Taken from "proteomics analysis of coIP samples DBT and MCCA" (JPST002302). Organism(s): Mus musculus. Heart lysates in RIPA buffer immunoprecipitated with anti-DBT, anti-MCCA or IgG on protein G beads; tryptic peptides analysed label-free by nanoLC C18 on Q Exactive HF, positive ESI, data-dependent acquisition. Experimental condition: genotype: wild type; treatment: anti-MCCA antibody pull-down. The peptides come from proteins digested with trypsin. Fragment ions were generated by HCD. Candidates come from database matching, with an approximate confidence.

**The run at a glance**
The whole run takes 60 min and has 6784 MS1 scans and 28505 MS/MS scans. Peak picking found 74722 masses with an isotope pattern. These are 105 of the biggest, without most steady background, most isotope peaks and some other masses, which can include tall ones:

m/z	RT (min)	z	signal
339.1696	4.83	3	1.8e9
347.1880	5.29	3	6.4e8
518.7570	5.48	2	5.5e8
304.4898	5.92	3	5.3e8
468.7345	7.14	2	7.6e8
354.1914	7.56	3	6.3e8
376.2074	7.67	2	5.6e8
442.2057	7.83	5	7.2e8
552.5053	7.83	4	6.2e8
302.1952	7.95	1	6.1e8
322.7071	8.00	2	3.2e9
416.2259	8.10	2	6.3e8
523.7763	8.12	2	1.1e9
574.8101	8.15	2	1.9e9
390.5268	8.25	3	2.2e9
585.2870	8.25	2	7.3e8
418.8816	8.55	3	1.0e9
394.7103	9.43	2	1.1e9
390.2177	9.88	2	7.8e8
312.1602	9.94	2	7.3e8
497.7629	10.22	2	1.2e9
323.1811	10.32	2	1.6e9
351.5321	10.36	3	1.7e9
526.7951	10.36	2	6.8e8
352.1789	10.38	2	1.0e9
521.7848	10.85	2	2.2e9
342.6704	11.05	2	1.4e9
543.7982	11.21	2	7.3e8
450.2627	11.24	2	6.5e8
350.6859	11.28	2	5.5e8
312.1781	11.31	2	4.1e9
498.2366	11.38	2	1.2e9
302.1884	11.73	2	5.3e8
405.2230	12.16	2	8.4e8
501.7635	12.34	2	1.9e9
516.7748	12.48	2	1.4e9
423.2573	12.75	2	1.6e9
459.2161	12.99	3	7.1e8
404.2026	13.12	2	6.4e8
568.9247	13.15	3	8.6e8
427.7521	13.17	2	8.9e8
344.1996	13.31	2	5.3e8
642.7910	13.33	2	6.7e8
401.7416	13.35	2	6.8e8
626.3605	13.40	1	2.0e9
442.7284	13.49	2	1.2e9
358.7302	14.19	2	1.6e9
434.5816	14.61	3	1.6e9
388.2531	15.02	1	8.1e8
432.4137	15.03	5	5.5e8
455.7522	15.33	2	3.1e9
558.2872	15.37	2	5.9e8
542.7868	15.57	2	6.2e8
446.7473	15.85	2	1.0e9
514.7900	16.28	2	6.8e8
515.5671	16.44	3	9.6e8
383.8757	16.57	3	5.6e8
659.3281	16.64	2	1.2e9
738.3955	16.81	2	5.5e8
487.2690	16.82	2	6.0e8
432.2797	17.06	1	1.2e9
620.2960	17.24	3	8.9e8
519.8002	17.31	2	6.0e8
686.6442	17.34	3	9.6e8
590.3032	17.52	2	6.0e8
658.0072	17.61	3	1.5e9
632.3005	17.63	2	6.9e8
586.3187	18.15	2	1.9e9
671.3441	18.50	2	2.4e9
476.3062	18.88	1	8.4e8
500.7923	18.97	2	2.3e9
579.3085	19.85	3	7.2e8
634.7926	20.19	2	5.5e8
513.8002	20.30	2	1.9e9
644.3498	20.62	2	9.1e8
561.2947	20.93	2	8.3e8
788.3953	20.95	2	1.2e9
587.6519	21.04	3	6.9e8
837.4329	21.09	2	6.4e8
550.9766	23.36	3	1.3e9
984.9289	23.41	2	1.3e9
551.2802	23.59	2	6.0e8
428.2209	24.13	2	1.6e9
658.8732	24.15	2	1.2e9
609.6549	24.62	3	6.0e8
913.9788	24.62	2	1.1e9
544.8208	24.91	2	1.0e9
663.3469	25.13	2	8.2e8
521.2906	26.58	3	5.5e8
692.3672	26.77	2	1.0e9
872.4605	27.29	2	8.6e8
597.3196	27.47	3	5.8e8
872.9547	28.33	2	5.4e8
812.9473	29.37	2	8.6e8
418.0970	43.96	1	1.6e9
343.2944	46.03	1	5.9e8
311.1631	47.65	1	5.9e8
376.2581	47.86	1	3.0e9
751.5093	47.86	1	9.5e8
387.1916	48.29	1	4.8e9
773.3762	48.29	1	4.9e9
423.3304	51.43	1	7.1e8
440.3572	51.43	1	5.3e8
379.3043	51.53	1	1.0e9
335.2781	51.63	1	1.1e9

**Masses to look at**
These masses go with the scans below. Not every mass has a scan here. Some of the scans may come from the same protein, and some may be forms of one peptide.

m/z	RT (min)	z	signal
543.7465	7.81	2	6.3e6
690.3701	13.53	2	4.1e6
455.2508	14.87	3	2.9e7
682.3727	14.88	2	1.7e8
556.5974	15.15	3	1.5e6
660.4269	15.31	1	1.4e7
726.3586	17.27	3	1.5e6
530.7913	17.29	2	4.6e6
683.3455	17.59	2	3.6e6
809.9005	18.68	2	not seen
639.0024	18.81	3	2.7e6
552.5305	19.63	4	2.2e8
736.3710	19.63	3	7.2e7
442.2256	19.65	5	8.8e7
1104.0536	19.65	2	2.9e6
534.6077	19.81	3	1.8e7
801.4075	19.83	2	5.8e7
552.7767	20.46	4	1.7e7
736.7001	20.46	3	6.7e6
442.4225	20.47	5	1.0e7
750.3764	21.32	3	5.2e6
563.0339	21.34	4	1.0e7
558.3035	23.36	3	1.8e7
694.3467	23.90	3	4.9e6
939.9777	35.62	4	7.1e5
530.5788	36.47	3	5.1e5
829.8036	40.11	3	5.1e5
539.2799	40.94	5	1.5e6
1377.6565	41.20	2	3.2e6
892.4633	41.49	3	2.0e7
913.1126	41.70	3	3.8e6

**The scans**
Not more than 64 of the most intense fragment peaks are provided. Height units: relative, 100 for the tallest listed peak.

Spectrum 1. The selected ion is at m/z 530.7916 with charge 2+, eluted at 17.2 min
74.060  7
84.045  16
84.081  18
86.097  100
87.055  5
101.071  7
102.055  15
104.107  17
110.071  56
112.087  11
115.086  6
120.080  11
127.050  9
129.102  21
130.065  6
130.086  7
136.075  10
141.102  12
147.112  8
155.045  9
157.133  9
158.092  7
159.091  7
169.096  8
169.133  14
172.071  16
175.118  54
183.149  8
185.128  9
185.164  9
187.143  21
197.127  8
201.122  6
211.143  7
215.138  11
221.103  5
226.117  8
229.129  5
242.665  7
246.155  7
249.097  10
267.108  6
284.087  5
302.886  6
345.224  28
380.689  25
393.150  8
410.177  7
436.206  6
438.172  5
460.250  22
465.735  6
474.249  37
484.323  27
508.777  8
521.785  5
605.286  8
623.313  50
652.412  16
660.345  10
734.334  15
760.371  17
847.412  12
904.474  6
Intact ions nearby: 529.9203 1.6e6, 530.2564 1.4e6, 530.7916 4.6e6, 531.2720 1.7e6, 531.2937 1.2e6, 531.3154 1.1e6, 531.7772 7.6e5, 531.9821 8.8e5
Sequence: unassigned

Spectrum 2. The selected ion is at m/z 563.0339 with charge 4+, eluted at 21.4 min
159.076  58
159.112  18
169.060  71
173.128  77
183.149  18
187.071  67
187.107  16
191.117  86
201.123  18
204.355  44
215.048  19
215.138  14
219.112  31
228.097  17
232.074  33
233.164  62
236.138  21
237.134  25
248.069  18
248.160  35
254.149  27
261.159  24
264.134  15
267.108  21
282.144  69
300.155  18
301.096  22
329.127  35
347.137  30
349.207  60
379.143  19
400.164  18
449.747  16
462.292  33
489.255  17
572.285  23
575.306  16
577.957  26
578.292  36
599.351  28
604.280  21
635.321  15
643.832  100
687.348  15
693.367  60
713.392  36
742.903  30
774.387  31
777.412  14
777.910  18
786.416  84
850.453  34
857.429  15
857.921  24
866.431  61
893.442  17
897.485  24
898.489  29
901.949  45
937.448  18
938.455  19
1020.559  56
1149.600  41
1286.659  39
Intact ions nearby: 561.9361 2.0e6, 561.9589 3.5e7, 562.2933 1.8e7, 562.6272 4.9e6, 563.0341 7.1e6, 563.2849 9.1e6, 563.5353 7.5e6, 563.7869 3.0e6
Sequence: (+42.01)-GSLFAC(+57.02)SVVHEGLHNHLTTK [65%]
From: Igh protein (Igh, Q58E56), if the peptide is right
What each peak is:
| m/z | ion |
|---|---|
| 248.160 | y2 +TK |
| 349.207 | y3 +T |
| 462.292 | y4 +L |
| 599.351 | y5 +H |
| 713.392 | y6 +N |
| 850.453 | y7 +H |
| 1020.559 | y9 +GL |
| 1149.600 | y10 +E |
| 575.306 | y10++ |
| 1286.659 | y11 +H |
| 643.832 | y11++ |
| 693.367 | y12++ +V |
| 742.903 | y13++ +V |
| 786.416 | y14++ +S |
| 866.431 | y15++ +C(+57.02) |
| 577.957 | y15+++ |
| 901.949 | y16++ +A |
| 187.071 | b2 +(+42.01)-GS |
| 300.155 | b3 +L |
| 635.321 | y11-NH3++ |
| 777.412 | y14-H2O++ |
| 777.910 | y14-NH3++ |
| 857.429 | y15-H2O++ |
| 857.921 | y15-NH3++ |
| 893.442 | y16-NH3++ |
| 169.060 | b2-H2O |
| 282.144 | b3-H2O |
| 159.076 | a2 |
| 159.112 | internal-SV-CO |
| 173.128 | internal-SL-CO |
| 187.107 | internal-SV |
| 191.117 | internal-FA-CO |
| 201.123 | internal-SL |
| 215.138 | internal-LT |
| 219.112 | internal-FA |
| 232.074 | internal-AC(+57.02) |
| 233.164 | internal-LF-CO |
| 237.134 | internal-VH |
| 248.069 | internal-C(+57.02)S |
| 261.159 | internal-LF |
| 267.108 | internal-HE |
| 329.127 | internal-C(+57.02)SV-H2O |
| 347.137 | internal-C(+57.02)SV |
| 379.143 | internal-FAC(+57.02) |
| 578.292 | y15+++ iso1 |

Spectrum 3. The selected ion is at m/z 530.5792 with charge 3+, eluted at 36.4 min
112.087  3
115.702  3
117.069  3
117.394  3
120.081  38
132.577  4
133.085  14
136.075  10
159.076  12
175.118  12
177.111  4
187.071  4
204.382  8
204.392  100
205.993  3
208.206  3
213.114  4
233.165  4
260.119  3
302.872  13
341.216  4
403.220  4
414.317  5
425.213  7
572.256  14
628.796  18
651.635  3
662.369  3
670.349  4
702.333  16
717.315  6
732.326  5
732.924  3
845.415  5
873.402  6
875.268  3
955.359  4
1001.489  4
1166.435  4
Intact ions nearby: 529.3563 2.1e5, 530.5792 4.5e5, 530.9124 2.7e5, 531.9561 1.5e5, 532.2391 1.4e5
Sequence: not identified

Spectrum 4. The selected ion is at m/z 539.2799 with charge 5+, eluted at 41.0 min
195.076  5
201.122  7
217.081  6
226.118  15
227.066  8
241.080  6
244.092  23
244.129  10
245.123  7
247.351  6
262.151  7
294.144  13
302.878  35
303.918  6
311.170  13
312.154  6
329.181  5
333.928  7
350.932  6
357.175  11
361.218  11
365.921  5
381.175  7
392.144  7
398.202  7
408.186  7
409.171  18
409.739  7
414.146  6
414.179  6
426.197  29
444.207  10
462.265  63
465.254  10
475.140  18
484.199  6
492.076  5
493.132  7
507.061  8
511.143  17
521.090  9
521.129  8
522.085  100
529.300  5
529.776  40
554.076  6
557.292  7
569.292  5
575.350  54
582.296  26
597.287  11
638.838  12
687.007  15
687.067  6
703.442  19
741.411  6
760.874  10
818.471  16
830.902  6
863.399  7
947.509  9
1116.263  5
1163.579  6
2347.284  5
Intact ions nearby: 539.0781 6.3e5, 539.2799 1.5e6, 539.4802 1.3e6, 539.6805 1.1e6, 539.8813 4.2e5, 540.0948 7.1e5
Sequence: SLQDIIAILGM(+15.99)DELSEEDKLTVSR via the M+1 peak [99%]
From: ATP synthase F(1) complex catalytic subunit beta, mitochondrial (Atp5f1b, P56480)
What each peak is:
| m/z | ion |
|---|---|
| 262.151 | y2 +SR |
| 361.218 | y3 +V |
| 462.265 | y4 +T |
| 575.350 | y5 +L |
| 703.442 | y6 +K |
| 818.471 | y7 +D |
| 409.739 | y7++ |
| 947.509 | y8 +E |
| 1163.579 | y10 +SE |
| 582.296 | y10++ |
| 638.838 | y11++ +L |
| 760.874 | y13++ +DE |
| 201.122 | b2 +SL |
| 329.181 | b3 +Q |
| 444.207 | b4 +D |
| 557.292 | b5 +I |
| 741.411 | b7 +IA |
| 245.123 | y2-NH3 |
| 465.254 | y8-H2O++ |
| 529.776 | y9-H2O++ |
| 311.170 | b3-H2O |
| 312.154 | b3-NH3 |
| 426.197 | b4-H2O |
| 529.300 | a5 |
| 217.081 | internal-SE |
| 244.092 | internal-QD |
| 244.129 | internal-DK |
| 357.175 | internal-LQD |

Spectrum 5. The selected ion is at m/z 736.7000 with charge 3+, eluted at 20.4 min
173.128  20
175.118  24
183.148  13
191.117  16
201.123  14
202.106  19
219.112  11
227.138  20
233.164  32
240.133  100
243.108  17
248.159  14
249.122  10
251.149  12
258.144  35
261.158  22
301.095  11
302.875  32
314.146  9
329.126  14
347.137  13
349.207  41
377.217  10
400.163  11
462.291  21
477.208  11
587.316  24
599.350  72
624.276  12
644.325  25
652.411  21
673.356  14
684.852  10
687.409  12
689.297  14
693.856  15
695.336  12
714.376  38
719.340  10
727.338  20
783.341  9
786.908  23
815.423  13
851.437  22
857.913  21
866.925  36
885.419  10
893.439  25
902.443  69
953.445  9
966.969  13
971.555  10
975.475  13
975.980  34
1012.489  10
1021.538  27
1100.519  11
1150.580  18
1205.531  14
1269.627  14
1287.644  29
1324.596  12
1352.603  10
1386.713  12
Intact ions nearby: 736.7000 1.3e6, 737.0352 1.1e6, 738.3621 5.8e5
Sequence: GSLFAC(+57.02)SVVHEGLHN(+0.98)HLTTK [99%]
From: Igh protein (Igh, Q58E56)
What each peak is:
| m/z | ion |
|---|---|
| 248.159 | y2 +TK |
| 349.207 | y3 +T |
| 462.291 | y4 +L |
| 599.350 | y5 +H |
| 714.376 | y6 +N(+0.98) |
| 851.437 | y7 +H |
| 1021.538 | y9 +GL |
| 1150.580 | y10 +E |
| 1287.644 | y11 +H |
| 644.325 | y11++ |
| 1386.713 | y12 +V |
| 693.856 | y12++ |
| 786.908 | y14++ +SV |
| 866.925 | y15++ +C(+57.02) |
| 902.443 | y16++ +A |
| 975.980 | y17++ +F |
| 258.144 | b3 +GSL |
| 1269.627 | y11-H2O |
| 684.852 | y12-H2O++ |
| 857.913 | y15-H2O++ |
| 893.439 | y16-H2O++ |
| 966.969 | y17-H2O++ |
| 240.133 | b3-H2O |
| 173.128 | internal-SL-CO |
| 191.117 | internal-FA-CO |
| 201.123 | internal-SL |
| 219.112 | internal-FA |
| 233.164 | internal-LF-CO |
| 251.149 | internal-LH |
| 261.158 | internal-LF |
| 329.126 | internal-C(+57.02)SV-H2O |
| 347.137 | internal-C(+57.02)SV |

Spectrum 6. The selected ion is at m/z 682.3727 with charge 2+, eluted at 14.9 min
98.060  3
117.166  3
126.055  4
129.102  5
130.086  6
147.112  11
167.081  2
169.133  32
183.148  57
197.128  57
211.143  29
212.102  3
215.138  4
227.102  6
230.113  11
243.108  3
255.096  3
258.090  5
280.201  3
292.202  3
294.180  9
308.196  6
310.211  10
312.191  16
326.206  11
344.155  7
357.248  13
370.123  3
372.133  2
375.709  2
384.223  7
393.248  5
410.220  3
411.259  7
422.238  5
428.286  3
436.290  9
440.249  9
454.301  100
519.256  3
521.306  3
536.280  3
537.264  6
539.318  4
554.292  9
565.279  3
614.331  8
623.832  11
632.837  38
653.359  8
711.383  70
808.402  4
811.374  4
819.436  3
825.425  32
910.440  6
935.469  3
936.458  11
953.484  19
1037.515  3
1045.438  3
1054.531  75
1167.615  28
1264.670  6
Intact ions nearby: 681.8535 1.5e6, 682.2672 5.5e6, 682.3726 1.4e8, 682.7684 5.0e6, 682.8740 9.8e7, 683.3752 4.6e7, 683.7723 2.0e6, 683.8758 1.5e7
Sequence: VPITQNPC(+57.02)PPLK [99%]
From: Igh protein (Igh, Q58E56)
What each peak is:
| m/z | ion |
|---|---|
| 147.112 | y1 +K |
| 357.248 | y3 +PL |
| 454.301 | y4 +P |
| 614.331 | y5 +C(+57.02) |
| 711.383 | y6 +P |
| 825.425 | y7 +N |
| 953.484 | y8 +Q |
| 1054.531 | y9 +T |
| 1167.615 | y10 +I |
| 1264.670 | y11 +P |
| 632.837 | y11++ |
| 197.128 | b2 +VP |
| 310.211 | b3 +I |
| 411.259 | b4 +T |
| 539.318 | b5 +Q |
| 653.359 | b6 +N |
| 910.440 | b8 +PC(+57.02) |
| 129.102 | y1-H2O |
| 130.086 | y1-NH3 |
| 436.290 | y4-H2O |
| 808.402 | y7-NH3 |
| 936.458 | y8-NH3 |
| 519.256 | y9-NH3++ |
| 623.832 | y11-H2O++ |
| 292.202 | b3-H2O |
| 393.248 | b4-H2O |
| 521.306 | b5-H2O |
| 169.133 | a2 |
| 183.148 | internal-PI-CO |
| 211.143 | internal-PI |
| 212.102 | internal-NP |
| 215.138 | internal-IT |
| 230.113 | internal-TQ |
| 243.108 | internal-QN |
| 258.090 | internal-PC(+57.02) |
| 294.180 | internal-PIT-H2O |
| 308.196 | internal-PPL |
| 312.191 | internal-PIT |
| 344.155 | internal-TQN |
| 372.133 | internal-NPC(+57.02) |
| 440.249 | internal-PITQ |
| 554.292 | internal-PITQN |
| 565.279 | internal-PC(+57.02)PPL |

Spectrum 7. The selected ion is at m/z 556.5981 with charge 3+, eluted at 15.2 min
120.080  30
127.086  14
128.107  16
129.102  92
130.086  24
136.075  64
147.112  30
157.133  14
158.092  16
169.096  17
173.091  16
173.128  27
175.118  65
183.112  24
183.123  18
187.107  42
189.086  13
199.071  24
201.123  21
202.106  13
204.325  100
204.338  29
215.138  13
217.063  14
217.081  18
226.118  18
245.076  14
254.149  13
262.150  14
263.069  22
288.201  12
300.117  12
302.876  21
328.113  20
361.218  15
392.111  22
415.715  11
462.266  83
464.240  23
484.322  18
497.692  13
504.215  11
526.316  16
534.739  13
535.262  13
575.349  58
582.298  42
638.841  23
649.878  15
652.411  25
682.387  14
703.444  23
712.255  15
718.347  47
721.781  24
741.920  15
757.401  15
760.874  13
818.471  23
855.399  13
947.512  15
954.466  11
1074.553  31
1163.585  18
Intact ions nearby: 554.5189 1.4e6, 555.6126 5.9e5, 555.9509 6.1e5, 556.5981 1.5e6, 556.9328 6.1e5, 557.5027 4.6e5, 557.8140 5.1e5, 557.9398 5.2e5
Sequence: M(+15.99)DELSEEDKLTVSR [99%]
From: ATP synthase F(1) complex catalytic subunit beta, mitochondrial (Atp5f1b, P56480)
What each peak is:
| m/z | ion |
|---|---|
| 175.118 | y1 +R |
| 262.150 | y2 +S |
| 361.218 | y3 +V |
| 462.266 | y4 +T |
| 575.349 | y5 +L |
| 703.444 | y6 +K |
| 818.471 | y7 +D |
| 947.512 | y8 +E |
| 1163.585 | y10 +SE |
| 582.298 | y10++ |
| 638.841 | y11++ +L |
| 760.874 | y13++ +DE |
| 263.069 | b2 +M(+15.99)D |
| 392.111 | b3 +E |
| 158.092 | y1-NH3 |
| 199.071 | b2-CH4SO |
| 328.113 | b3-CH4SO |
| 535.262 | p-CH4SO+++ |

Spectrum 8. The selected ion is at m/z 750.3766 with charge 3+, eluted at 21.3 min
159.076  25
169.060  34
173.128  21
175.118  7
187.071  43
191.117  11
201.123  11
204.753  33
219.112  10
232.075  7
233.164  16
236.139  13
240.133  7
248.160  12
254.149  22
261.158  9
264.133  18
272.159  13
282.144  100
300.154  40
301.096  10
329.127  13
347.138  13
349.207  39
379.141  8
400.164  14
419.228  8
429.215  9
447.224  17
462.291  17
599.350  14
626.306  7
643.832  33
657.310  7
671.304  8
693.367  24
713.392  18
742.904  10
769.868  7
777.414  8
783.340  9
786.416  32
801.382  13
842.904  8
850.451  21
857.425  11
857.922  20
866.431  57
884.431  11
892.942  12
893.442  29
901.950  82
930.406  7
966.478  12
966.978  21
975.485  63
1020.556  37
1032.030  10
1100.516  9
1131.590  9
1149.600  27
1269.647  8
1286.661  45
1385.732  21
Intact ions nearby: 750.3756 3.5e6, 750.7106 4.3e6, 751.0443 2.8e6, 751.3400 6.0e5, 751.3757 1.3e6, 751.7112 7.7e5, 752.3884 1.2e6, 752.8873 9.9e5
Against scan 5, this peptide measures about 41.03 Da heavier. Recurring here: scan 5's y2, y3, y4 and y5.
Sequence: (+42.01)-GSLFAC(+57.02)SVVHEGLHNHLTTK [80%]
From: Igh protein (Igh, Q58E56), if the peptide is right
What each peak is:
| m/z | ion |
|---|---|
| 248.160 | y2 +TK |
| 349.207 | y3 +T |
| 462.291 | y4 +L |
| 599.350 | y5 +H |
| 713.392 | y6 +N |
| 850.451 | y7 +H |
| 1020.556 | y9 +GL |
| 1149.600 | y10 +E |
| 1286.661 | y11 +H |
| 643.832 | y11++ |
| 1385.732 | y12 +V |
| 693.367 | y12++ |
| 742.904 | y13++ +V |
| 786.416 | y14++ +S |
| 866.431 | y15++ +C(+57.02) |
| 901.950 | y16++ +A |
| 975.485 | y17++ +F |
| 1032.030 | y18++ +L |
| 187.071 | b2 +(+42.01)-GS |
| 300.154 | b3 +L |
| 447.224 | b4 +F |
| 1100.516 | b10 |
| 1131.590 | y10-H2O |
| 777.414 | y14-H2O++ |
| 857.425 | y15-H2O++ |
| 857.922 | y15-NH3++ |
| 892.942 | y16-H2O++ |
| 893.442 | y16-NH3++ |
| 966.478 | y17-H2O++ |
| 966.978 | y17-NH3++ |
| 169.060 | b2-H2O |
| 282.144 | b3-H2O |
| 429.215 | b4-H2O |
| 159.076 | a2 |
| 272.159 | a3 |
| 419.228 | a4 |
| 173.128 | internal-SL-CO |
| 191.117 | internal-FA-CO |
| 201.123 | internal-SL |
| 219.112 | internal-FA |
| 232.075 | internal-AC(+57.02) |
| 233.164 | internal-LF-CO |
| 261.158 | internal-LF |
| 329.127 | internal-C(+57.02)SV-H2O |
| 347.138 | internal-C(+57.02)SV |
| 379.141 | internal-FAC(+57.02) |

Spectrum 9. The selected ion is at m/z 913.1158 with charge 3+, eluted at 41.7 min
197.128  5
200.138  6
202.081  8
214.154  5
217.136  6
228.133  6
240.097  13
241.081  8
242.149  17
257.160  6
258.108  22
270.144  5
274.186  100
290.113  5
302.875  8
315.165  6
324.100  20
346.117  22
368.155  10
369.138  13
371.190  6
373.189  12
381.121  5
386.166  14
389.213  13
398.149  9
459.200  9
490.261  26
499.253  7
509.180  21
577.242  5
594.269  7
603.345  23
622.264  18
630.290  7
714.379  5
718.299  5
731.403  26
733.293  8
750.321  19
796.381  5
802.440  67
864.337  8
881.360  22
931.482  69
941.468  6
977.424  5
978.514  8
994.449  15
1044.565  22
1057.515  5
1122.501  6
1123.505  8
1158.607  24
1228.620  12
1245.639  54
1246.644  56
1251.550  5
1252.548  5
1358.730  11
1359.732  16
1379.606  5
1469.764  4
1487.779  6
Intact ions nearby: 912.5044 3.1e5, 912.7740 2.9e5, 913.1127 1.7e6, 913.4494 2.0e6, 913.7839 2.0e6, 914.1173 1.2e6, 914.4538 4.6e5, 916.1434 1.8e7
Sequence: YC(+57.02)GQLQMIQEQISNLEAQITDVR [99%]
From: Keratin, type I cytoskeletal 9 (KRT9, P35527, Homo sapiens) (or a close relative), a common contaminant
What each peak is:
| m/z | ion |
|---|---|
| 274.186 | y2 +VR |
| 389.213 | y3 +D |
| 490.261 | y4 +T |
| 603.345 | y5 +I |
| 731.403 | y6 +Q |
| 802.440 | y7 +A |
| 931.482 | y8 +E |
| 1044.565 | y9 +L |
| 1158.607 | y10 +N |
| 1245.639 | y11 +S |
| 1358.730 | y12 +I |
| 324.100 | b2 +YC(+57.02) |
| 381.121 | b3 +G |
| 509.180 | b4 +Q |
| 622.264 | b5 +L |
| 750.321 | b6 +Q |
| 881.360 | b7 +M |
| 994.449 | b8 +I |
| 1122.501 | b9 +Q |
| 1251.550 | b10 +E |
| 1379.606 | b11 +Q |
| 257.160 | y2-NH3 |
| 714.379 | y6-NH3 |
| 1228.620 | y11-NH3 |
| 1469.764 | y13-NH3 |
| 733.293 | b6-NH3 |
| 864.337 | b7-NH3 |
| 977.424 | b8-NH3 |
| 594.269 | a5 |
| 200.138 | internal-NL-CO |
| 202.081 | internal-SN |
| 214.154 | internal-QL-CO |
| 228.133 | internal-NL |
| 240.097 | internal-QE-H2O |
| 242.149 | internal-QL |
| 258.108 | internal-QE |
| 315.165 | internal-ISN |
| 346.117 | internal-C(+57.02)GQ |
| 368.155 | internal-QEQ-H2O |
| 371.190 | internal-IQE |
| 373.189 | internal-LQM |
| 386.166 | internal-QEQ |
| 459.200 | internal-C(+57.02)GQL |
| 499.253 | internal-IQEQ |
| 1123.505 | b9 iso1 |
| 1246.644 | y11 iso1 |
| 1252.548 | b10 iso1 |
| 1359.732 | y12 iso1 |

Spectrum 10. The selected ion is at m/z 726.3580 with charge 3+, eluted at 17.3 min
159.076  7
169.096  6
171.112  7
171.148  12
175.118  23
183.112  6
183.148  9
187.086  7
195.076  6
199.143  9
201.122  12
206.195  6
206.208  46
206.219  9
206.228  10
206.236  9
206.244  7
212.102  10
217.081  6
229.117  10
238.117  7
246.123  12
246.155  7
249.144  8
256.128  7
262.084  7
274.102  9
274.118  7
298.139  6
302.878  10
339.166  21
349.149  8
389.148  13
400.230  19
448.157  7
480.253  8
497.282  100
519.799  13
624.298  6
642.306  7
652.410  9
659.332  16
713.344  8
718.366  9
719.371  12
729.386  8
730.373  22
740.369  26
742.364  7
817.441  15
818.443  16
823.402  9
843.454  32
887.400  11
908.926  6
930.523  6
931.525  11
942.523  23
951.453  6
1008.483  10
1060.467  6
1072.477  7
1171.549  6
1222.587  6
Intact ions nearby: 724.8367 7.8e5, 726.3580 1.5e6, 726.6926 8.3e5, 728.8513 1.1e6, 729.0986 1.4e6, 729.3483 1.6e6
Sequence: DATSK(+57.02)VALVYGQM(+15.99)NEPPGAR [70%]
From: ATP synthase F(1) complex catalytic subunit beta, mitochondrial (Atp5f1b, P56480), if the peptide is right
What each peak is:
| m/z | ion |
|---|---|
| 175.118 | y1 +R |
| 246.155 | y2 +A |
| 400.230 | y4 +PG |
| 497.282 | y5 +P |
| 249.144 | y5++ |
| 740.369 | y7 +NE |
| 887.400 | y8 +M(+15.99) |
| 1072.477 | y10 +GQ |
| 659.332 | b6 |
| 730.373 | b7 +A |
| 843.454 | b8 +L |
| 942.523 | b9 +V |
| 480.253 | y5-NH3 |
| 823.402 | y8-CH4SO |
| 1008.483 | y10-CH4SO |
| 1171.549 | y11-CH4SO |
| 642.306 | b6-NH3 |
| 713.344 | b7-NH3 |
| 159.076 | a2 |
| 171.112 | internal-VA |
| 262.084 | internal-M(+15.99)N |
| 349.149 | internal-YGQ |

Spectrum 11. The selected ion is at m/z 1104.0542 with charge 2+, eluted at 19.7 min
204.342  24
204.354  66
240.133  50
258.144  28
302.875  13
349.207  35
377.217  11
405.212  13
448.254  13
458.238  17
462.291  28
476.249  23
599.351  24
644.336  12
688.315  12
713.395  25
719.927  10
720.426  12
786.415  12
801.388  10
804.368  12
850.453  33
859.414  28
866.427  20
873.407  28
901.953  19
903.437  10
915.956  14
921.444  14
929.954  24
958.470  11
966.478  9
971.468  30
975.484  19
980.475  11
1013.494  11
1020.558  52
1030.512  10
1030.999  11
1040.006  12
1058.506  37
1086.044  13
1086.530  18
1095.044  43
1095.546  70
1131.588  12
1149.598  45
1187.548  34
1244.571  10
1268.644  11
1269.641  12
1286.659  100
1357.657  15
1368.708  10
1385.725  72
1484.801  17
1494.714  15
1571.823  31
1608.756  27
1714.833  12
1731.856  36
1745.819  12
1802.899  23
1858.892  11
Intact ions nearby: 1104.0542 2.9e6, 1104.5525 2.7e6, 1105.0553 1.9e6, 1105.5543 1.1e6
Against scan 5, the neutral mass is about 0.98 Da lighter. Shared peaks include that scan's b3, y3, y4 and y5. Moved by the same mass: scan 5's y6 to 713.395, y7 to 850.453, y9 to 1020.558, y10 to 1149.598, y11 to 1286.659.
Sequence: GSLFAC(+57.02)SVVHEGLHNHLTTK [99%]
From: Igh protein (Igh, Q58E56)
What each peak is:
| m/z | ion |
|---|---|
| 349.207 | y3 +TTK |
| 462.291 | y4 +L |
| 599.351 | y5 +H |
| 713.395 | y6 +N |
| 850.453 | y7 +H |
| 1020.558 | y9 +GL |
| 1149.598 | y10 +E |
| 1286.659 | y11 +H |
| 1385.725 | y12 +V |
| 1484.801 | y13 +V |
| 1571.823 | y14 +S |
| 786.415 | y14++ |
| 1731.856 | y15 +C(+57.02) |
| 866.427 | y15++ |
| 1802.899 | y16 +A |
| 901.953 | y16++ |
| 975.484 | y17++ +F |
| 258.144 | b3 +GSL |
| 405.212 | b4 +F |
| 476.249 | b5 +A |
| 921.444 | b9 |
| 1058.506 | b10 +H |
| 1187.548 | b11 +E |
| 1244.571 | b12 +G |
| 1357.657 | b13 +L |
| 1494.714 | b14 +H |
| 1608.756 | b15 +N |
| 1745.819 | b16 +H |
| 873.407 | b16++ |
| 1858.892 | b17 +L |
| 929.954 | b17++ |
| 980.475 | b18++ +T |
| 1030.999 | b19++ +T |
| 1131.588 | y10-H2O |
| 1268.644 | y11-H2O |
| 1269.641 | y11-NH3 |
| 1368.708 | y12-NH3 |
| 1714.833 | y15-NH3 |
| 966.478 | y17-H2O++ |
| 240.133 | b3-H2O |
| 458.238 | b5-H2O |
| 804.368 | b8-H2O |
| 903.437 | b9-H2O |
| 971.468 | b18-H2O++ |
| 377.217 | a4 |
| 448.254 | a5 |
| 1030.512 | a10 |
| 1095.044 | p-H2O++ |
| 1095.546 | p-NH3++ |

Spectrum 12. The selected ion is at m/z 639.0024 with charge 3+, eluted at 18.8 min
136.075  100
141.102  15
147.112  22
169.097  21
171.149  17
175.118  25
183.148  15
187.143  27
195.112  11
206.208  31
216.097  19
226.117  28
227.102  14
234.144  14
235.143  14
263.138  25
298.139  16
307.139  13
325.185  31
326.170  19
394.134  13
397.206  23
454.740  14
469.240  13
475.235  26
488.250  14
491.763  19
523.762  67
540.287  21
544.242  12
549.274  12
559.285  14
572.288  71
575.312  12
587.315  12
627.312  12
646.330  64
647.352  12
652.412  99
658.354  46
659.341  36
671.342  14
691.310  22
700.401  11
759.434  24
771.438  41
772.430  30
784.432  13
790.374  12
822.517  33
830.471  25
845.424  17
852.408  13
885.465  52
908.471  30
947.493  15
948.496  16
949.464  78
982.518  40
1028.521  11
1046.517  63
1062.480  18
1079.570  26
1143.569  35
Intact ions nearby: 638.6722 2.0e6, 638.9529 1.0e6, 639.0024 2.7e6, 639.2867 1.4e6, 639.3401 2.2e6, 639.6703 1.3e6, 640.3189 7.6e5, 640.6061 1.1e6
Sequence: APQ(+0.98)VYVLPPPAEEM(+15.99)TKK [70%]; or APQVYVLPPPAEEM(+15.99)TKK via the M+1 peak [30%]
From: Igh protein (Igh, Q58E56)
What each peak is (best match):
| m/z | ion |
|---|---|
| 147.112 | y1 +K |
| 852.408 | y7 |
| 949.464 | y8 +P |
| 475.235 | y8++ |
| 1046.517 | y9 +P |
| 523.762 | y9++ |
| 1143.569 | y10 +P |
| 572.288 | y10++ |
| 169.097 | b2 +AP |
| 298.139 | b3 +Q(+0.98) |
| 397.206 | b4 +V |
| 659.341 | b6 +YV |
| 772.430 | b7 +L |
| 885.465 | y8-CH4SO |
| 982.518 | y9-CH4SO |
| 491.763 | y9-CH4SO++ |
| 1079.570 | y10-CH4SO |
| 540.287 | y10-CH4SO++ |
| 141.102 | a2 |
| 326.170 | internal-PQ(+0.98)V |
| 136.075 | immonium Y |

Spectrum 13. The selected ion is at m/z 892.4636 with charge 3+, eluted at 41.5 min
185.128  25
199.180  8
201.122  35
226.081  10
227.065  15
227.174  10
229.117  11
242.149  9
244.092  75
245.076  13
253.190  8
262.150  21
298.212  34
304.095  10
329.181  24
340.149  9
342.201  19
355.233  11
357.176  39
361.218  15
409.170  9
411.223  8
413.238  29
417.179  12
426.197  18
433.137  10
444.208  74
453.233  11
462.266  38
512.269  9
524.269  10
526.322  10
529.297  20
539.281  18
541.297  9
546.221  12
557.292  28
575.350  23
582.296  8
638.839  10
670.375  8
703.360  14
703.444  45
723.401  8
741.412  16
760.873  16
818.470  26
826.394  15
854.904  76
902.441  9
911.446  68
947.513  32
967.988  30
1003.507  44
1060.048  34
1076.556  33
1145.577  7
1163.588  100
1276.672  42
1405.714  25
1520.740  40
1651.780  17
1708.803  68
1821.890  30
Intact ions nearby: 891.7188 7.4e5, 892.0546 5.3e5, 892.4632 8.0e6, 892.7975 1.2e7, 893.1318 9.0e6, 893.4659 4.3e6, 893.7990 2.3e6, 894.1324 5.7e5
Compared with scan 7, this peptide measures about 1007.60 Da heavier. The peaks in common include scan 7's y5, y6, y7, y8, y10, y10++, y11++ and y13++.
Sequence: SLQDIIAILGMDELSEEDKLTVSR [99%]
From: ATP synthase F(1) complex catalytic subunit beta, mitochondrial (Atp5f1b, P56480)
What each peak is:
| m/z | ion |
|---|---|
| 262.150 | y2 +SR |
| 361.218 | y3 +V |
| 462.266 | y4 +T |
| 575.350 | y5 +L |
| 703.444 | y6 +K |
| 818.470 | y7 +D |
| 947.513 | y8 +E |
| 1076.556 | y9 +E |
| 1163.588 | y10 +S |
| 582.296 | y10++ |
| 1276.672 | y11 +L |
| 638.839 | y11++ |
| 1405.714 | y12 +E |
| 703.360 | y12++ |
| 1520.740 | y13 +D |
| 760.873 | y13++ |
| 1651.780 | y14 +M |
| 826.394 | y14++ |
| 1708.803 | y15 +G |
| 854.904 | y15++ |
| 1821.890 | y16 +L |
| 911.446 | y16++ |
| 967.988 | y17++ +I |
| 1003.507 | y18++ +A |
| 1060.048 | y19++ +I |
| 201.122 | b2 +SL |
| 329.181 | b3 +Q |
| 444.208 | b4 +D |
| 557.292 | b5 +I |
| 670.375 | b6 +I |
| 741.412 | b7 +A |
| 1145.577 | y10-H2O |
| 902.441 | y16-H2O++ |
| 426.197 | b4-H2O |
| 539.281 | b5-H2O |
| 723.401 | b7-H2O |
| 529.297 | a5 |
| 185.128 | internal-IA |
| 199.180 | internal-II-CO |
| 227.065 | internal-DE-H2O |
| 227.174 | internal-II |
| 229.117 | internal-DI |
| 242.149 | internal-LQ |
| 244.092 | internal-QD |
| 245.076 | internal-DE |
| 298.212 | internal-IIA |
| 304.095 | internal-GMD |
| 342.201 | internal-DII |
| 355.233 | internal-AILG |
| 357.176 | internal-LQD |
| 413.238 | internal-DIIA |
| 417.179 | internal-LGMD |
| 433.137 | internal-GMDE |

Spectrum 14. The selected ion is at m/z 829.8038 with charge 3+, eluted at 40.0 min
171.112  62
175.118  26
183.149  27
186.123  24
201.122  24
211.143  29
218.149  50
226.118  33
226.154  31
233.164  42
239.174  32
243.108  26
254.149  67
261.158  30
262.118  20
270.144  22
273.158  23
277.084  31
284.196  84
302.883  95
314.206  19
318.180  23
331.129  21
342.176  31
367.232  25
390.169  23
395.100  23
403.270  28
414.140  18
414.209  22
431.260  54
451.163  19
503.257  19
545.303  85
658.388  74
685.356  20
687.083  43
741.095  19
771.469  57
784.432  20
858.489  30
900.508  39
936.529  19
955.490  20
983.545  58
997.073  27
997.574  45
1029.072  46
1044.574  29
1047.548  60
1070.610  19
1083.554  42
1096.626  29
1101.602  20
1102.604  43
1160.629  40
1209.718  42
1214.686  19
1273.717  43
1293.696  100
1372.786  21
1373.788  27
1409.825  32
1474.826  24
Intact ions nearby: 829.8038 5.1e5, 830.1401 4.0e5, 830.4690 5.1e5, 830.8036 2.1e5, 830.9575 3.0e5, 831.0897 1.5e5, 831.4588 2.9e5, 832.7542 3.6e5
Sequence: IGLFGGAGVGK(+57.02)TVLIM(+15.99)ELINNVAK [70%]
From: ATP synthase F(1) complex catalytic subunit beta, mitochondrial (Atp5f1b, P56480), if the peptide is right
What each peak is:
| m/z | ion |
|---|---|
| 218.149 | y2 +AK |
| 273.158 | y5++ +NNV |
| 658.388 | y6 +I |
| 771.469 | y7 +L |
| 900.508 | y8 +E |
| 1047.548 | y9 +M(+15.99) |
| 1160.629 | y10 +I |
| 1273.717 | y11 +L |
| 1372.786 | y12 +V |
| 858.489 | y15++ +GK(+57.02)T |
| 936.529 | y17++ +GV |
| 1102.604 | y21++ |
| 171.112 | b2 +IG |
| 284.196 | b3 +L |
| 431.260 | b4 +F |
| 545.303 | b6 +GG |
| 1214.686 | b13 |
| 1029.072 | b20++ |
| 201.122 | y2-NH3 |
| 983.545 | y9-CH4SO |
| 1096.626 | y10-CH4SO |
| 1209.718 | y11-CH4SO |
| 1409.825 | y13-CH4SO |
| 1070.610 | y21-CH4SO++ |
| 403.270 | a4 |
| 243.108 | internal-GGAG |
| 262.118 | internal-FGG |
| 314.206 | internal-TVL |
| 318.180 | internal-GLF |
| 342.176 | internal-INN |
| 390.169 | internal-IM(+15.99)E |
| 1373.788 | y12 iso1 |

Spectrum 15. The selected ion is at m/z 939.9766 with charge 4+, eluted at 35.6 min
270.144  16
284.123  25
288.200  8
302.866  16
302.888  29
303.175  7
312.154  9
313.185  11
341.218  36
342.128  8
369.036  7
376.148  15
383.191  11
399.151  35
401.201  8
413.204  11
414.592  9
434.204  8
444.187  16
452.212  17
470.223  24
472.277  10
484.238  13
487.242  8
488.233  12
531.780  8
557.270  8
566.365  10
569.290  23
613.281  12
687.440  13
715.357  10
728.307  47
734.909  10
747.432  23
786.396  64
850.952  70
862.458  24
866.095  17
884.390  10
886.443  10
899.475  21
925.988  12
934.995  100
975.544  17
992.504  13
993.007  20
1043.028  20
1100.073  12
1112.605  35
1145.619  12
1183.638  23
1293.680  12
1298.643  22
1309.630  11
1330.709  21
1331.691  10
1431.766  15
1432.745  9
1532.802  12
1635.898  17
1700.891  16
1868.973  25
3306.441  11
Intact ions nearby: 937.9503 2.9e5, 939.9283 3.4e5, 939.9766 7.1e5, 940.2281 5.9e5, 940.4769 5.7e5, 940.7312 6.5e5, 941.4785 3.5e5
Sequence: (+42.01)-GSITSVQAIYVPADDLTDPAPATTFAHLDATTVLSR [85%]
From: ATP synthase F(1) complex catalytic subunit beta, mitochondrial (Atp5f1b, P56480)
What each peak is:
| m/z | ion |
|---|---|
| 747.432 | y7 |
| 862.458 | y8 +D |
| 975.544 | y9 +L |
| 1112.605 | y10 +H |
| 1183.638 | y11 +A |
| 1330.709 | y12 +F |
| 1431.766 | y13 +T |
| 1532.802 | y14 +T |
| 1700.891 | y16 +PA |
| 850.952 | y16++ |
| 1868.973 | y18 +PA |
| 934.995 | y18++ |
| 992.504 | y19++ +D |
| 1043.028 | y20++ +T |
| 1298.643 | y25++ |
| 866.095 | y25+++ |
| 401.201 | b4 |
| 488.233 | b5 +S |
| 715.357 | b7 +VQ |
| 786.396 | b8 +A |
| 899.475 | b9 +I |
| 925.988 | y18-H2O++ |
| 383.191 | b4-H2O |
| 470.223 | b5-H2O |
| 569.290 | b6-H2O |
| 270.144 | internal-PAT |
| 284.123 | internal-PAD |
| 313.185 | internal-QAI |
| 399.151 | internal-PADD |
| 613.281 | internal-PADDLT |
| 993.007 | y19++ iso1 |

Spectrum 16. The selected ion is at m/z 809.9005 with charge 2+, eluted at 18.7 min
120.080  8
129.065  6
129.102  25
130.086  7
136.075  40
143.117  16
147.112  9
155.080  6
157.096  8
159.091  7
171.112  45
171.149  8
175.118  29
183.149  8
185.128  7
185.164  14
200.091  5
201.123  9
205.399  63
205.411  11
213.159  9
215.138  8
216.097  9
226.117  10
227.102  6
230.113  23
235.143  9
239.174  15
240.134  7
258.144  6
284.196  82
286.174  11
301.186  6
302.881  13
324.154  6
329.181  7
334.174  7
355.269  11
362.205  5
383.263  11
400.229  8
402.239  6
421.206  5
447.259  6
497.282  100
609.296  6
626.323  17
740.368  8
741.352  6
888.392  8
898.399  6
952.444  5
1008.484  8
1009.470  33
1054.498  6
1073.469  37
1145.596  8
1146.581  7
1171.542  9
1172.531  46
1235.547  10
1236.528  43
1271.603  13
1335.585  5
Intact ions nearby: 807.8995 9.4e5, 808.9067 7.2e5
Sequence: VALVYGQM(+15.99)N(+0.98)EPPGAR [95%]
From: ATP synthase F(1) complex catalytic subunit beta, mitochondrial (Atp5f1b, P56480)
What each peak is:
| m/z | ion |
|---|---|
| 175.118 | y1 +R |
| 400.229 | y4 +PGA |
| 497.282 | y5 +P |
| 626.323 | y6 +E |
| 741.352 | y7 +N(+0.98) |
| 888.392 | y8 +M(+15.99) |
| 1073.469 | y10 +GQ |
| 1236.528 | y11 +Y |
| 1335.585 | y12 +V |
| 171.112 | b2 +VA |
| 284.196 | b3 +L |
| 383.263 | b4 +V |
| 609.296 | y6-NH3 |
| 952.444 | y9-CH4SO |
| 1009.470 | y10-CH4SO |
| 1172.531 | y11-CH4SO |
| 1271.603 | y12-CH4SO |
| 143.117 | a2 |
| 355.269 | a4 |
| 129.065 | internal-GA |
| 155.080 | internal-PG |
| 185.128 | internal-AL |
| 185.164 | internal-LV-CO |
| 213.159 | internal-LV |
| 226.117 | internal-PGA |
| 227.102 | internal-EP |
| 324.154 | internal-EPP |
| 447.259 | internal-ALVY |
| 136.075 | immonium Y |

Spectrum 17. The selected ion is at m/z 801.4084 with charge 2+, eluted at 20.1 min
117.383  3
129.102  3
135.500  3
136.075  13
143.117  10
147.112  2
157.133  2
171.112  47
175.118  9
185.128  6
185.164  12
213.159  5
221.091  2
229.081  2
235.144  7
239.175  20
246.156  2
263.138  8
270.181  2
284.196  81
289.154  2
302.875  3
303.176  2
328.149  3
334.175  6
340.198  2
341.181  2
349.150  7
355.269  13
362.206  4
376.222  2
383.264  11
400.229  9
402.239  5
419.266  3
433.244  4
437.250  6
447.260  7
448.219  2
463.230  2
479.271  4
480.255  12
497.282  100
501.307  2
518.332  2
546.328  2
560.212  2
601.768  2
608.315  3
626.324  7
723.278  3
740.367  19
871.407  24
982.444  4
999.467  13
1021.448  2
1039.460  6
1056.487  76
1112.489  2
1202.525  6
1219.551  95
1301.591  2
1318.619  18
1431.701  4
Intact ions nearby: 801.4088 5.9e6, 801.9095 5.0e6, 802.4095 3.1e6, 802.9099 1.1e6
Against scan 16, the neutral mass is about 16.98 Da lighter. The peaks in common include scan 16's b2, b3, b4, y1, y4, y5 and y6. Shifted by that mass: that scan's y8 to 871.407, y10 to 1056.487, y11 to 1219.551, y12 to 1318.619.
Sequence: VALVYGQMNEPPGAR [99%]
From: ATP synthase F(1) complex catalytic subunit beta, mitochondrial (Atp5f1b, P56480)
What each peak is:
| m/z | ion |
|---|---|
| 175.118 | y1 +R |
| 246.156 | y2 +A |
| 303.176 | y3 +G |
| 400.229 | y4 +P |
| 497.282 | y5 +P |
| 626.324 | y6 +E |
| 740.367 | y7 +N |
| 871.407 | y8 +M |
| 999.467 | y9 +Q |
| 1056.487 | y10 +G |
| 1219.551 | y11 +Y |
| 1318.619 | y12 +V |
| 1431.701 | y13 +L |
| 171.112 | b2 +VA |
| 284.196 | b3 +L |
| 383.264 | b4 +V |
| 546.328 | b5 +Y |
| 480.255 | y5-NH3 |
| 608.315 | y6-H2O |
| 982.444 | y9-NH3 |
| 1039.460 | y10-NH3 |
| 1202.525 | y11-NH3 |
| 601.768 | y11-NH3++ |
| 1301.591 | y12-NH3 |
| 143.117 | a2 |
| 355.269 | a4 |
| 518.332 | a5 |
| 157.133 | internal-AL-CO |
| 185.128 | internal-AL |
| 185.164 | internal-LV-CO |
| 213.159 | internal-LV |
| 221.091 | internal-YG |
| 235.144 | internal-VY-CO |
| 263.138 | internal-VY |
| 349.150 | internal-YGQ |
| 376.222 | internal-LVY |
| 433.244 | internal-LVYG |
| 447.260 | internal-ALVY |
| 448.219 | internal-VYGQ |
| 136.075 | immonium Y |

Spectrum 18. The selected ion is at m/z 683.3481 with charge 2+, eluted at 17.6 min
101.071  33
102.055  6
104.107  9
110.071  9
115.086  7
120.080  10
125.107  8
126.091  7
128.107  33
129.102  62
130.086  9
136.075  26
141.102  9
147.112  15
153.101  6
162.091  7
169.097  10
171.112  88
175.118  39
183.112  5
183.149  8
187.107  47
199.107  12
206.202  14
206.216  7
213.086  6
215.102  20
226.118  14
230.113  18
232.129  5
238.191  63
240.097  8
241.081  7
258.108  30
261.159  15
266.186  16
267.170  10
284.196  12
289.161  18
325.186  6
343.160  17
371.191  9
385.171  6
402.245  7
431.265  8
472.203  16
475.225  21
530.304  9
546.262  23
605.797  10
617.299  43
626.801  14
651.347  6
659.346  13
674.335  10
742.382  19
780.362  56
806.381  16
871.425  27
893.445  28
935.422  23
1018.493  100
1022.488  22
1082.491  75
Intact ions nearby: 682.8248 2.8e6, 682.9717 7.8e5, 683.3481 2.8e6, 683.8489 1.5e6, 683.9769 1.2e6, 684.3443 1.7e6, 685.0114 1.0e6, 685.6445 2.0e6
Sequence: (+42.01)-IKFEM(+15.99)EQNLR [80%]; or IK(+42.01)FEM(+15.99)EQNLR [5%]
From: Keratin, type I cytoskeletal 9 (KRT9, P35527, Homo sapiens) (or a close relative), a common contaminant
What each peak is (best match):
| m/z | ion |
|---|---|
| 175.118 | y1 +R |
| 402.245 | y3 +NL |
| 530.304 | y4 +Q |
| 659.346 | y5 +E |
| 806.381 | y6 +M(+15.99) |
| 935.422 | y7 +E |
| 1082.491 | y8 +F |
| 605.797 | y9++ +K |
| 284.196 | b2 +(+42.01)-IK |
| 431.265 | b3 +F |
| 742.382 | y6-CH4SO |
| 871.425 | y7-CH4SO |
| 1018.493 | y8-CH4SO |
| 266.186 | b2-H2O |
| 267.170 | b2-NH3 |
| 128.107 | a1 |
| 651.347 | p-CH4SO++ |
| 674.335 | p-H2O++ |
| 101.071 | immonium Q |
| 102.055 | immonium E |
| 120.080 | immonium F |

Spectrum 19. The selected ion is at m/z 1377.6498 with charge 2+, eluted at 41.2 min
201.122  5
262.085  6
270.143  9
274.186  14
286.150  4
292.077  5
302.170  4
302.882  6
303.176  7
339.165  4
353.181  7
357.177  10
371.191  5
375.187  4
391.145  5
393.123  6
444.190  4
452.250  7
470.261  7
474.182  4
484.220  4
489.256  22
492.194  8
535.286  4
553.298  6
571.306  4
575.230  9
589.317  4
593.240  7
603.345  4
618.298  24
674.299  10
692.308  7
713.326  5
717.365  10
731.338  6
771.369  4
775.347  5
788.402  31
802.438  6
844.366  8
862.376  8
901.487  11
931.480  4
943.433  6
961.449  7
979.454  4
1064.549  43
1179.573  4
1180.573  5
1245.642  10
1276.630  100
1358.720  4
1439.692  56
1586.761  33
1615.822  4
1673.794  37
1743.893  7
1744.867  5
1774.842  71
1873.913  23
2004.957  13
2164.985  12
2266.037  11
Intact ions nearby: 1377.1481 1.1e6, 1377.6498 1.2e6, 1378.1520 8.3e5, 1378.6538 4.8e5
Compared with scan 9, this peptide measures about 16.96 Da heavier. Recurring here: scan 9's y2, y5, y7, y8, y11 and y12.
Sequence: YC(+57.02)GQLQM(+15.99)IQ(+0.98)EQISNLEAQITDVR [75%]; or YC(+57.02)GQLQ(+0.98)M(+15.99)IQEQISNLEAQITDVR [5%]
From: Keratin, type I cytoskeletal 9 (KRT9, P35527, Homo sapiens) (or a close relative), a common contaminant, if the peptide is right
What each peak is (best match):
| m/z | ion |
|---|---|
| 274.186 | y2 +VR |
| 603.345 | y5 +ITD |
| 802.438 | y7 +AQ |
| 931.480 | y8 +E |
| 1245.642 | y11 +SNL |
| 1358.720 | y12 +I |
| 1615.822 | y14 +EQ |
| 1744.867 | y15 +Q(+0.98) |

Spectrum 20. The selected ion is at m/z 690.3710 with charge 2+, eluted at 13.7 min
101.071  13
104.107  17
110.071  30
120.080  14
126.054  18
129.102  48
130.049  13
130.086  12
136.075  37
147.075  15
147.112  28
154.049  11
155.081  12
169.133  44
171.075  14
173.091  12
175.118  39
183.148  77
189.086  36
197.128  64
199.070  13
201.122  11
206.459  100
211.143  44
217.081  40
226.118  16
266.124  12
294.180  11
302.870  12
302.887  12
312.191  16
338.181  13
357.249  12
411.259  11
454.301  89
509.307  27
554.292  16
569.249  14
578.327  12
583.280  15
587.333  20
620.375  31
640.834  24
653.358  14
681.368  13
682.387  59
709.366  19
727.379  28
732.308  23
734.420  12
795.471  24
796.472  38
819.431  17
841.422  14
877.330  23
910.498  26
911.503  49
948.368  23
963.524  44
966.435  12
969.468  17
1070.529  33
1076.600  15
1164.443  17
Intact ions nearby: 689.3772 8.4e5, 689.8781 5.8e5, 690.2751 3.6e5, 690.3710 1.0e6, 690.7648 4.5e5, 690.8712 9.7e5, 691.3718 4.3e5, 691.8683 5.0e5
Against scan 6, the neutral mass is about 16.00 Da heavier. Recurring here: scan 6's b2, b4, b6, y1, y3 and y4. Shifted by that mass, divided by the ion's charge: scan 6's y6 to 727.379, y7 to 841.422, y8 to 969.468, y9 to 1070.529, y11++ to 640.834.
Sequence: VPITQNP(+15.99)C(+57.02)PPLK [90%]
From: Igh protein (Igh, Q58E56)
What each peak is:
| m/z | ion |
|---|---|
| 147.112 | y1 +K |
| 357.249 | y3 +PL |
| 454.301 | y4 +P |
| 727.379 | y6 +P(+15.99)C(+57.02) |
| 841.422 | y7 +N |
| 969.468 | y8 +Q |
| 1070.529 | y9 +T |
| 640.834 | y11++ +PI |
| 197.128 | b2 +VP |
| 411.259 | b4 +IT |
| 653.358 | b6 +QN |
| 129.102 | y1-H2O |
| 130.086 | y1-NH3 |
| 169.133 | a2 |
| 681.368 | p-H2O++ |
| 294.180 | internal-PIT-H2O |
| 312.191 | internal-PIT |
| 554.292 | internal-PITQN |
| 101.071 | immonium Q |

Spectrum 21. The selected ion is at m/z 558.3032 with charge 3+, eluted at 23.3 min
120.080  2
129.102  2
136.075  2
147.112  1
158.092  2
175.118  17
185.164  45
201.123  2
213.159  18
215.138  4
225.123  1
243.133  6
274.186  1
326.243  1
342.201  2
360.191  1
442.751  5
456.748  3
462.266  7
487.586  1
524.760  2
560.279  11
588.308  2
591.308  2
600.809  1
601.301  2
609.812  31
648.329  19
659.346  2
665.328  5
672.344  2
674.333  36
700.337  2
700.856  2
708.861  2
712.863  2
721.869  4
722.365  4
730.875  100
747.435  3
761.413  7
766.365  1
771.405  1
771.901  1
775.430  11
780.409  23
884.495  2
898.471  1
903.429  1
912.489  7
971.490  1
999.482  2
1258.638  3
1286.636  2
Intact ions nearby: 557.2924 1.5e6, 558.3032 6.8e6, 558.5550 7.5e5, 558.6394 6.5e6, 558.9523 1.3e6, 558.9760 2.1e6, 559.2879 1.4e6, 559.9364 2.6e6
Sequence: unidentified

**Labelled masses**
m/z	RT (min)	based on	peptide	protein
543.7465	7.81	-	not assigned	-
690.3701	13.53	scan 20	VPITQNP(+15.99)C(+57.02)PPLK	Igh
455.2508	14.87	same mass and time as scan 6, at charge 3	VPITQNPC(+57.02)PPLK	Igh
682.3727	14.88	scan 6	VPITQNPC(+57.02)PPLK	Igh
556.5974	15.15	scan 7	M(+15.99)DELSEEDKLTVSR	Atp5f1b
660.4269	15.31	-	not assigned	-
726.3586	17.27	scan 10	DATSK(+57.02)VALVYGQM(+15.99)NEPPGAR (uncertain)	Atp5f1b, if the peptide is right
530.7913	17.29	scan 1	not assigned	-
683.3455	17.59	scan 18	(+42.01)-IKFEM(+15.99)EQNLR (site uncertain)	KRT9 of Homo sapiens (or a close relative), a contaminant
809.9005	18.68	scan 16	VALVYGQM(+15.99)N(+0.98)EPPGAR	Atp5f1b
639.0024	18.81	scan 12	APQ(+0.98)VYVLPPPAEEM(+15.99)TKK (uncertain)	Igh
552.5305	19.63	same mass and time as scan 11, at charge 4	GSLFAC(+57.02)SVVHEGLHNHLTTK	Igh
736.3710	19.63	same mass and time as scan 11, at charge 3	GSLFAC(+57.02)SVVHEGLHNHLTTK	Igh
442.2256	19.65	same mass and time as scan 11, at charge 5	GSLFAC(+57.02)SVVHEGLHNHLTTK	Igh
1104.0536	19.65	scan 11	GSLFAC(+57.02)SVVHEGLHNHLTTK	Igh
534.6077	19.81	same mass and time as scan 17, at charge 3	VALVYGQMNEPPGAR	Atp5f1b
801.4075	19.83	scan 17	VALVYGQMNEPPGAR	Atp5f1b
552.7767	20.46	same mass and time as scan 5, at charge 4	GSLFAC(+57.02)SVVHEGLHN(+0.98)HLTTK	Igh
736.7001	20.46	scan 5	GSLFAC(+57.02)SVVHEGLHN(+0.98)HLTTK	Igh
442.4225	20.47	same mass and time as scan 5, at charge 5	GSLFAC(+57.02)SVVHEGLHN(+0.98)HLTTK	Igh
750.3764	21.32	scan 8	(+42.01)-GSLFAC(+57.02)SVVHEGLHNHLTTK (uncertain)	Igh, if the peptide is right
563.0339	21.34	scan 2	(+42.01)-GSLFAC(+57.02)SVVHEGLHNHLTTK (uncertain)	Igh, if the peptide is right
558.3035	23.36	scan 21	not assigned	-
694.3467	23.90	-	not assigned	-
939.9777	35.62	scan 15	(+42.01)-GSITSVQAIYVPADDLTDPAPATTFAHLDATTVLSR	Atp5f1b
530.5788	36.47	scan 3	not assigned	-
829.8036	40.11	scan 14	IGLFGGAGVGK(+57.02)TVLIM(+15.99)ELINNVAK (uncertain)	Atp5f1b, if the peptide is right
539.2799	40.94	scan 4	SLQDIIAILGM(+15.99)DELSEEDKLTVSR via the M+1 peak	Atp5f1b
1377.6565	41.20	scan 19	YC(+57.02)GQLQM(+15.99)IQ(+0.98)EQISNLEAQITDVR (uncertain)	KRT9 of Homo sapiens (or a close relative), a contaminant, if the peptide is right
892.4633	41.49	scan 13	SLQDIIAILGMDELSEEDKLTVSR	Atp5f1b
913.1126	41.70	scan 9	YC(+57.02)GQLQMIQEQISNLEAQITDVR	KRT9 of Homo sapiens (or a close relative), a contaminant

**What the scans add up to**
- Scans 4, 7, 13, 15, 16 and 17: 4 peptides of ATP synthase F(1) complex catalytic subunit beta, mitochondrial (Atp5f1b, P56480). These scans cover residues 265-279, 352-387 and 433-456 of its 529 residues. Scans 10 and 14 may belong here too.
- Scans 5, 6, 11, 12 and 20: 3 peptides of Igh protein (Igh, Q58E56). These scans cover residues 243-254, 375-391 and 450-469 of its 477 residues. Scans 2 and 8 may belong here too.
- Scans 9 and 18: 2 peptides of Keratin, type I cytoskeletal 9 (KRT9, P35527, Homo sapiens), a common contaminant. These scans cover residues 241-250 and 405-427 of its 623 residues. Scan 19 may belong here too.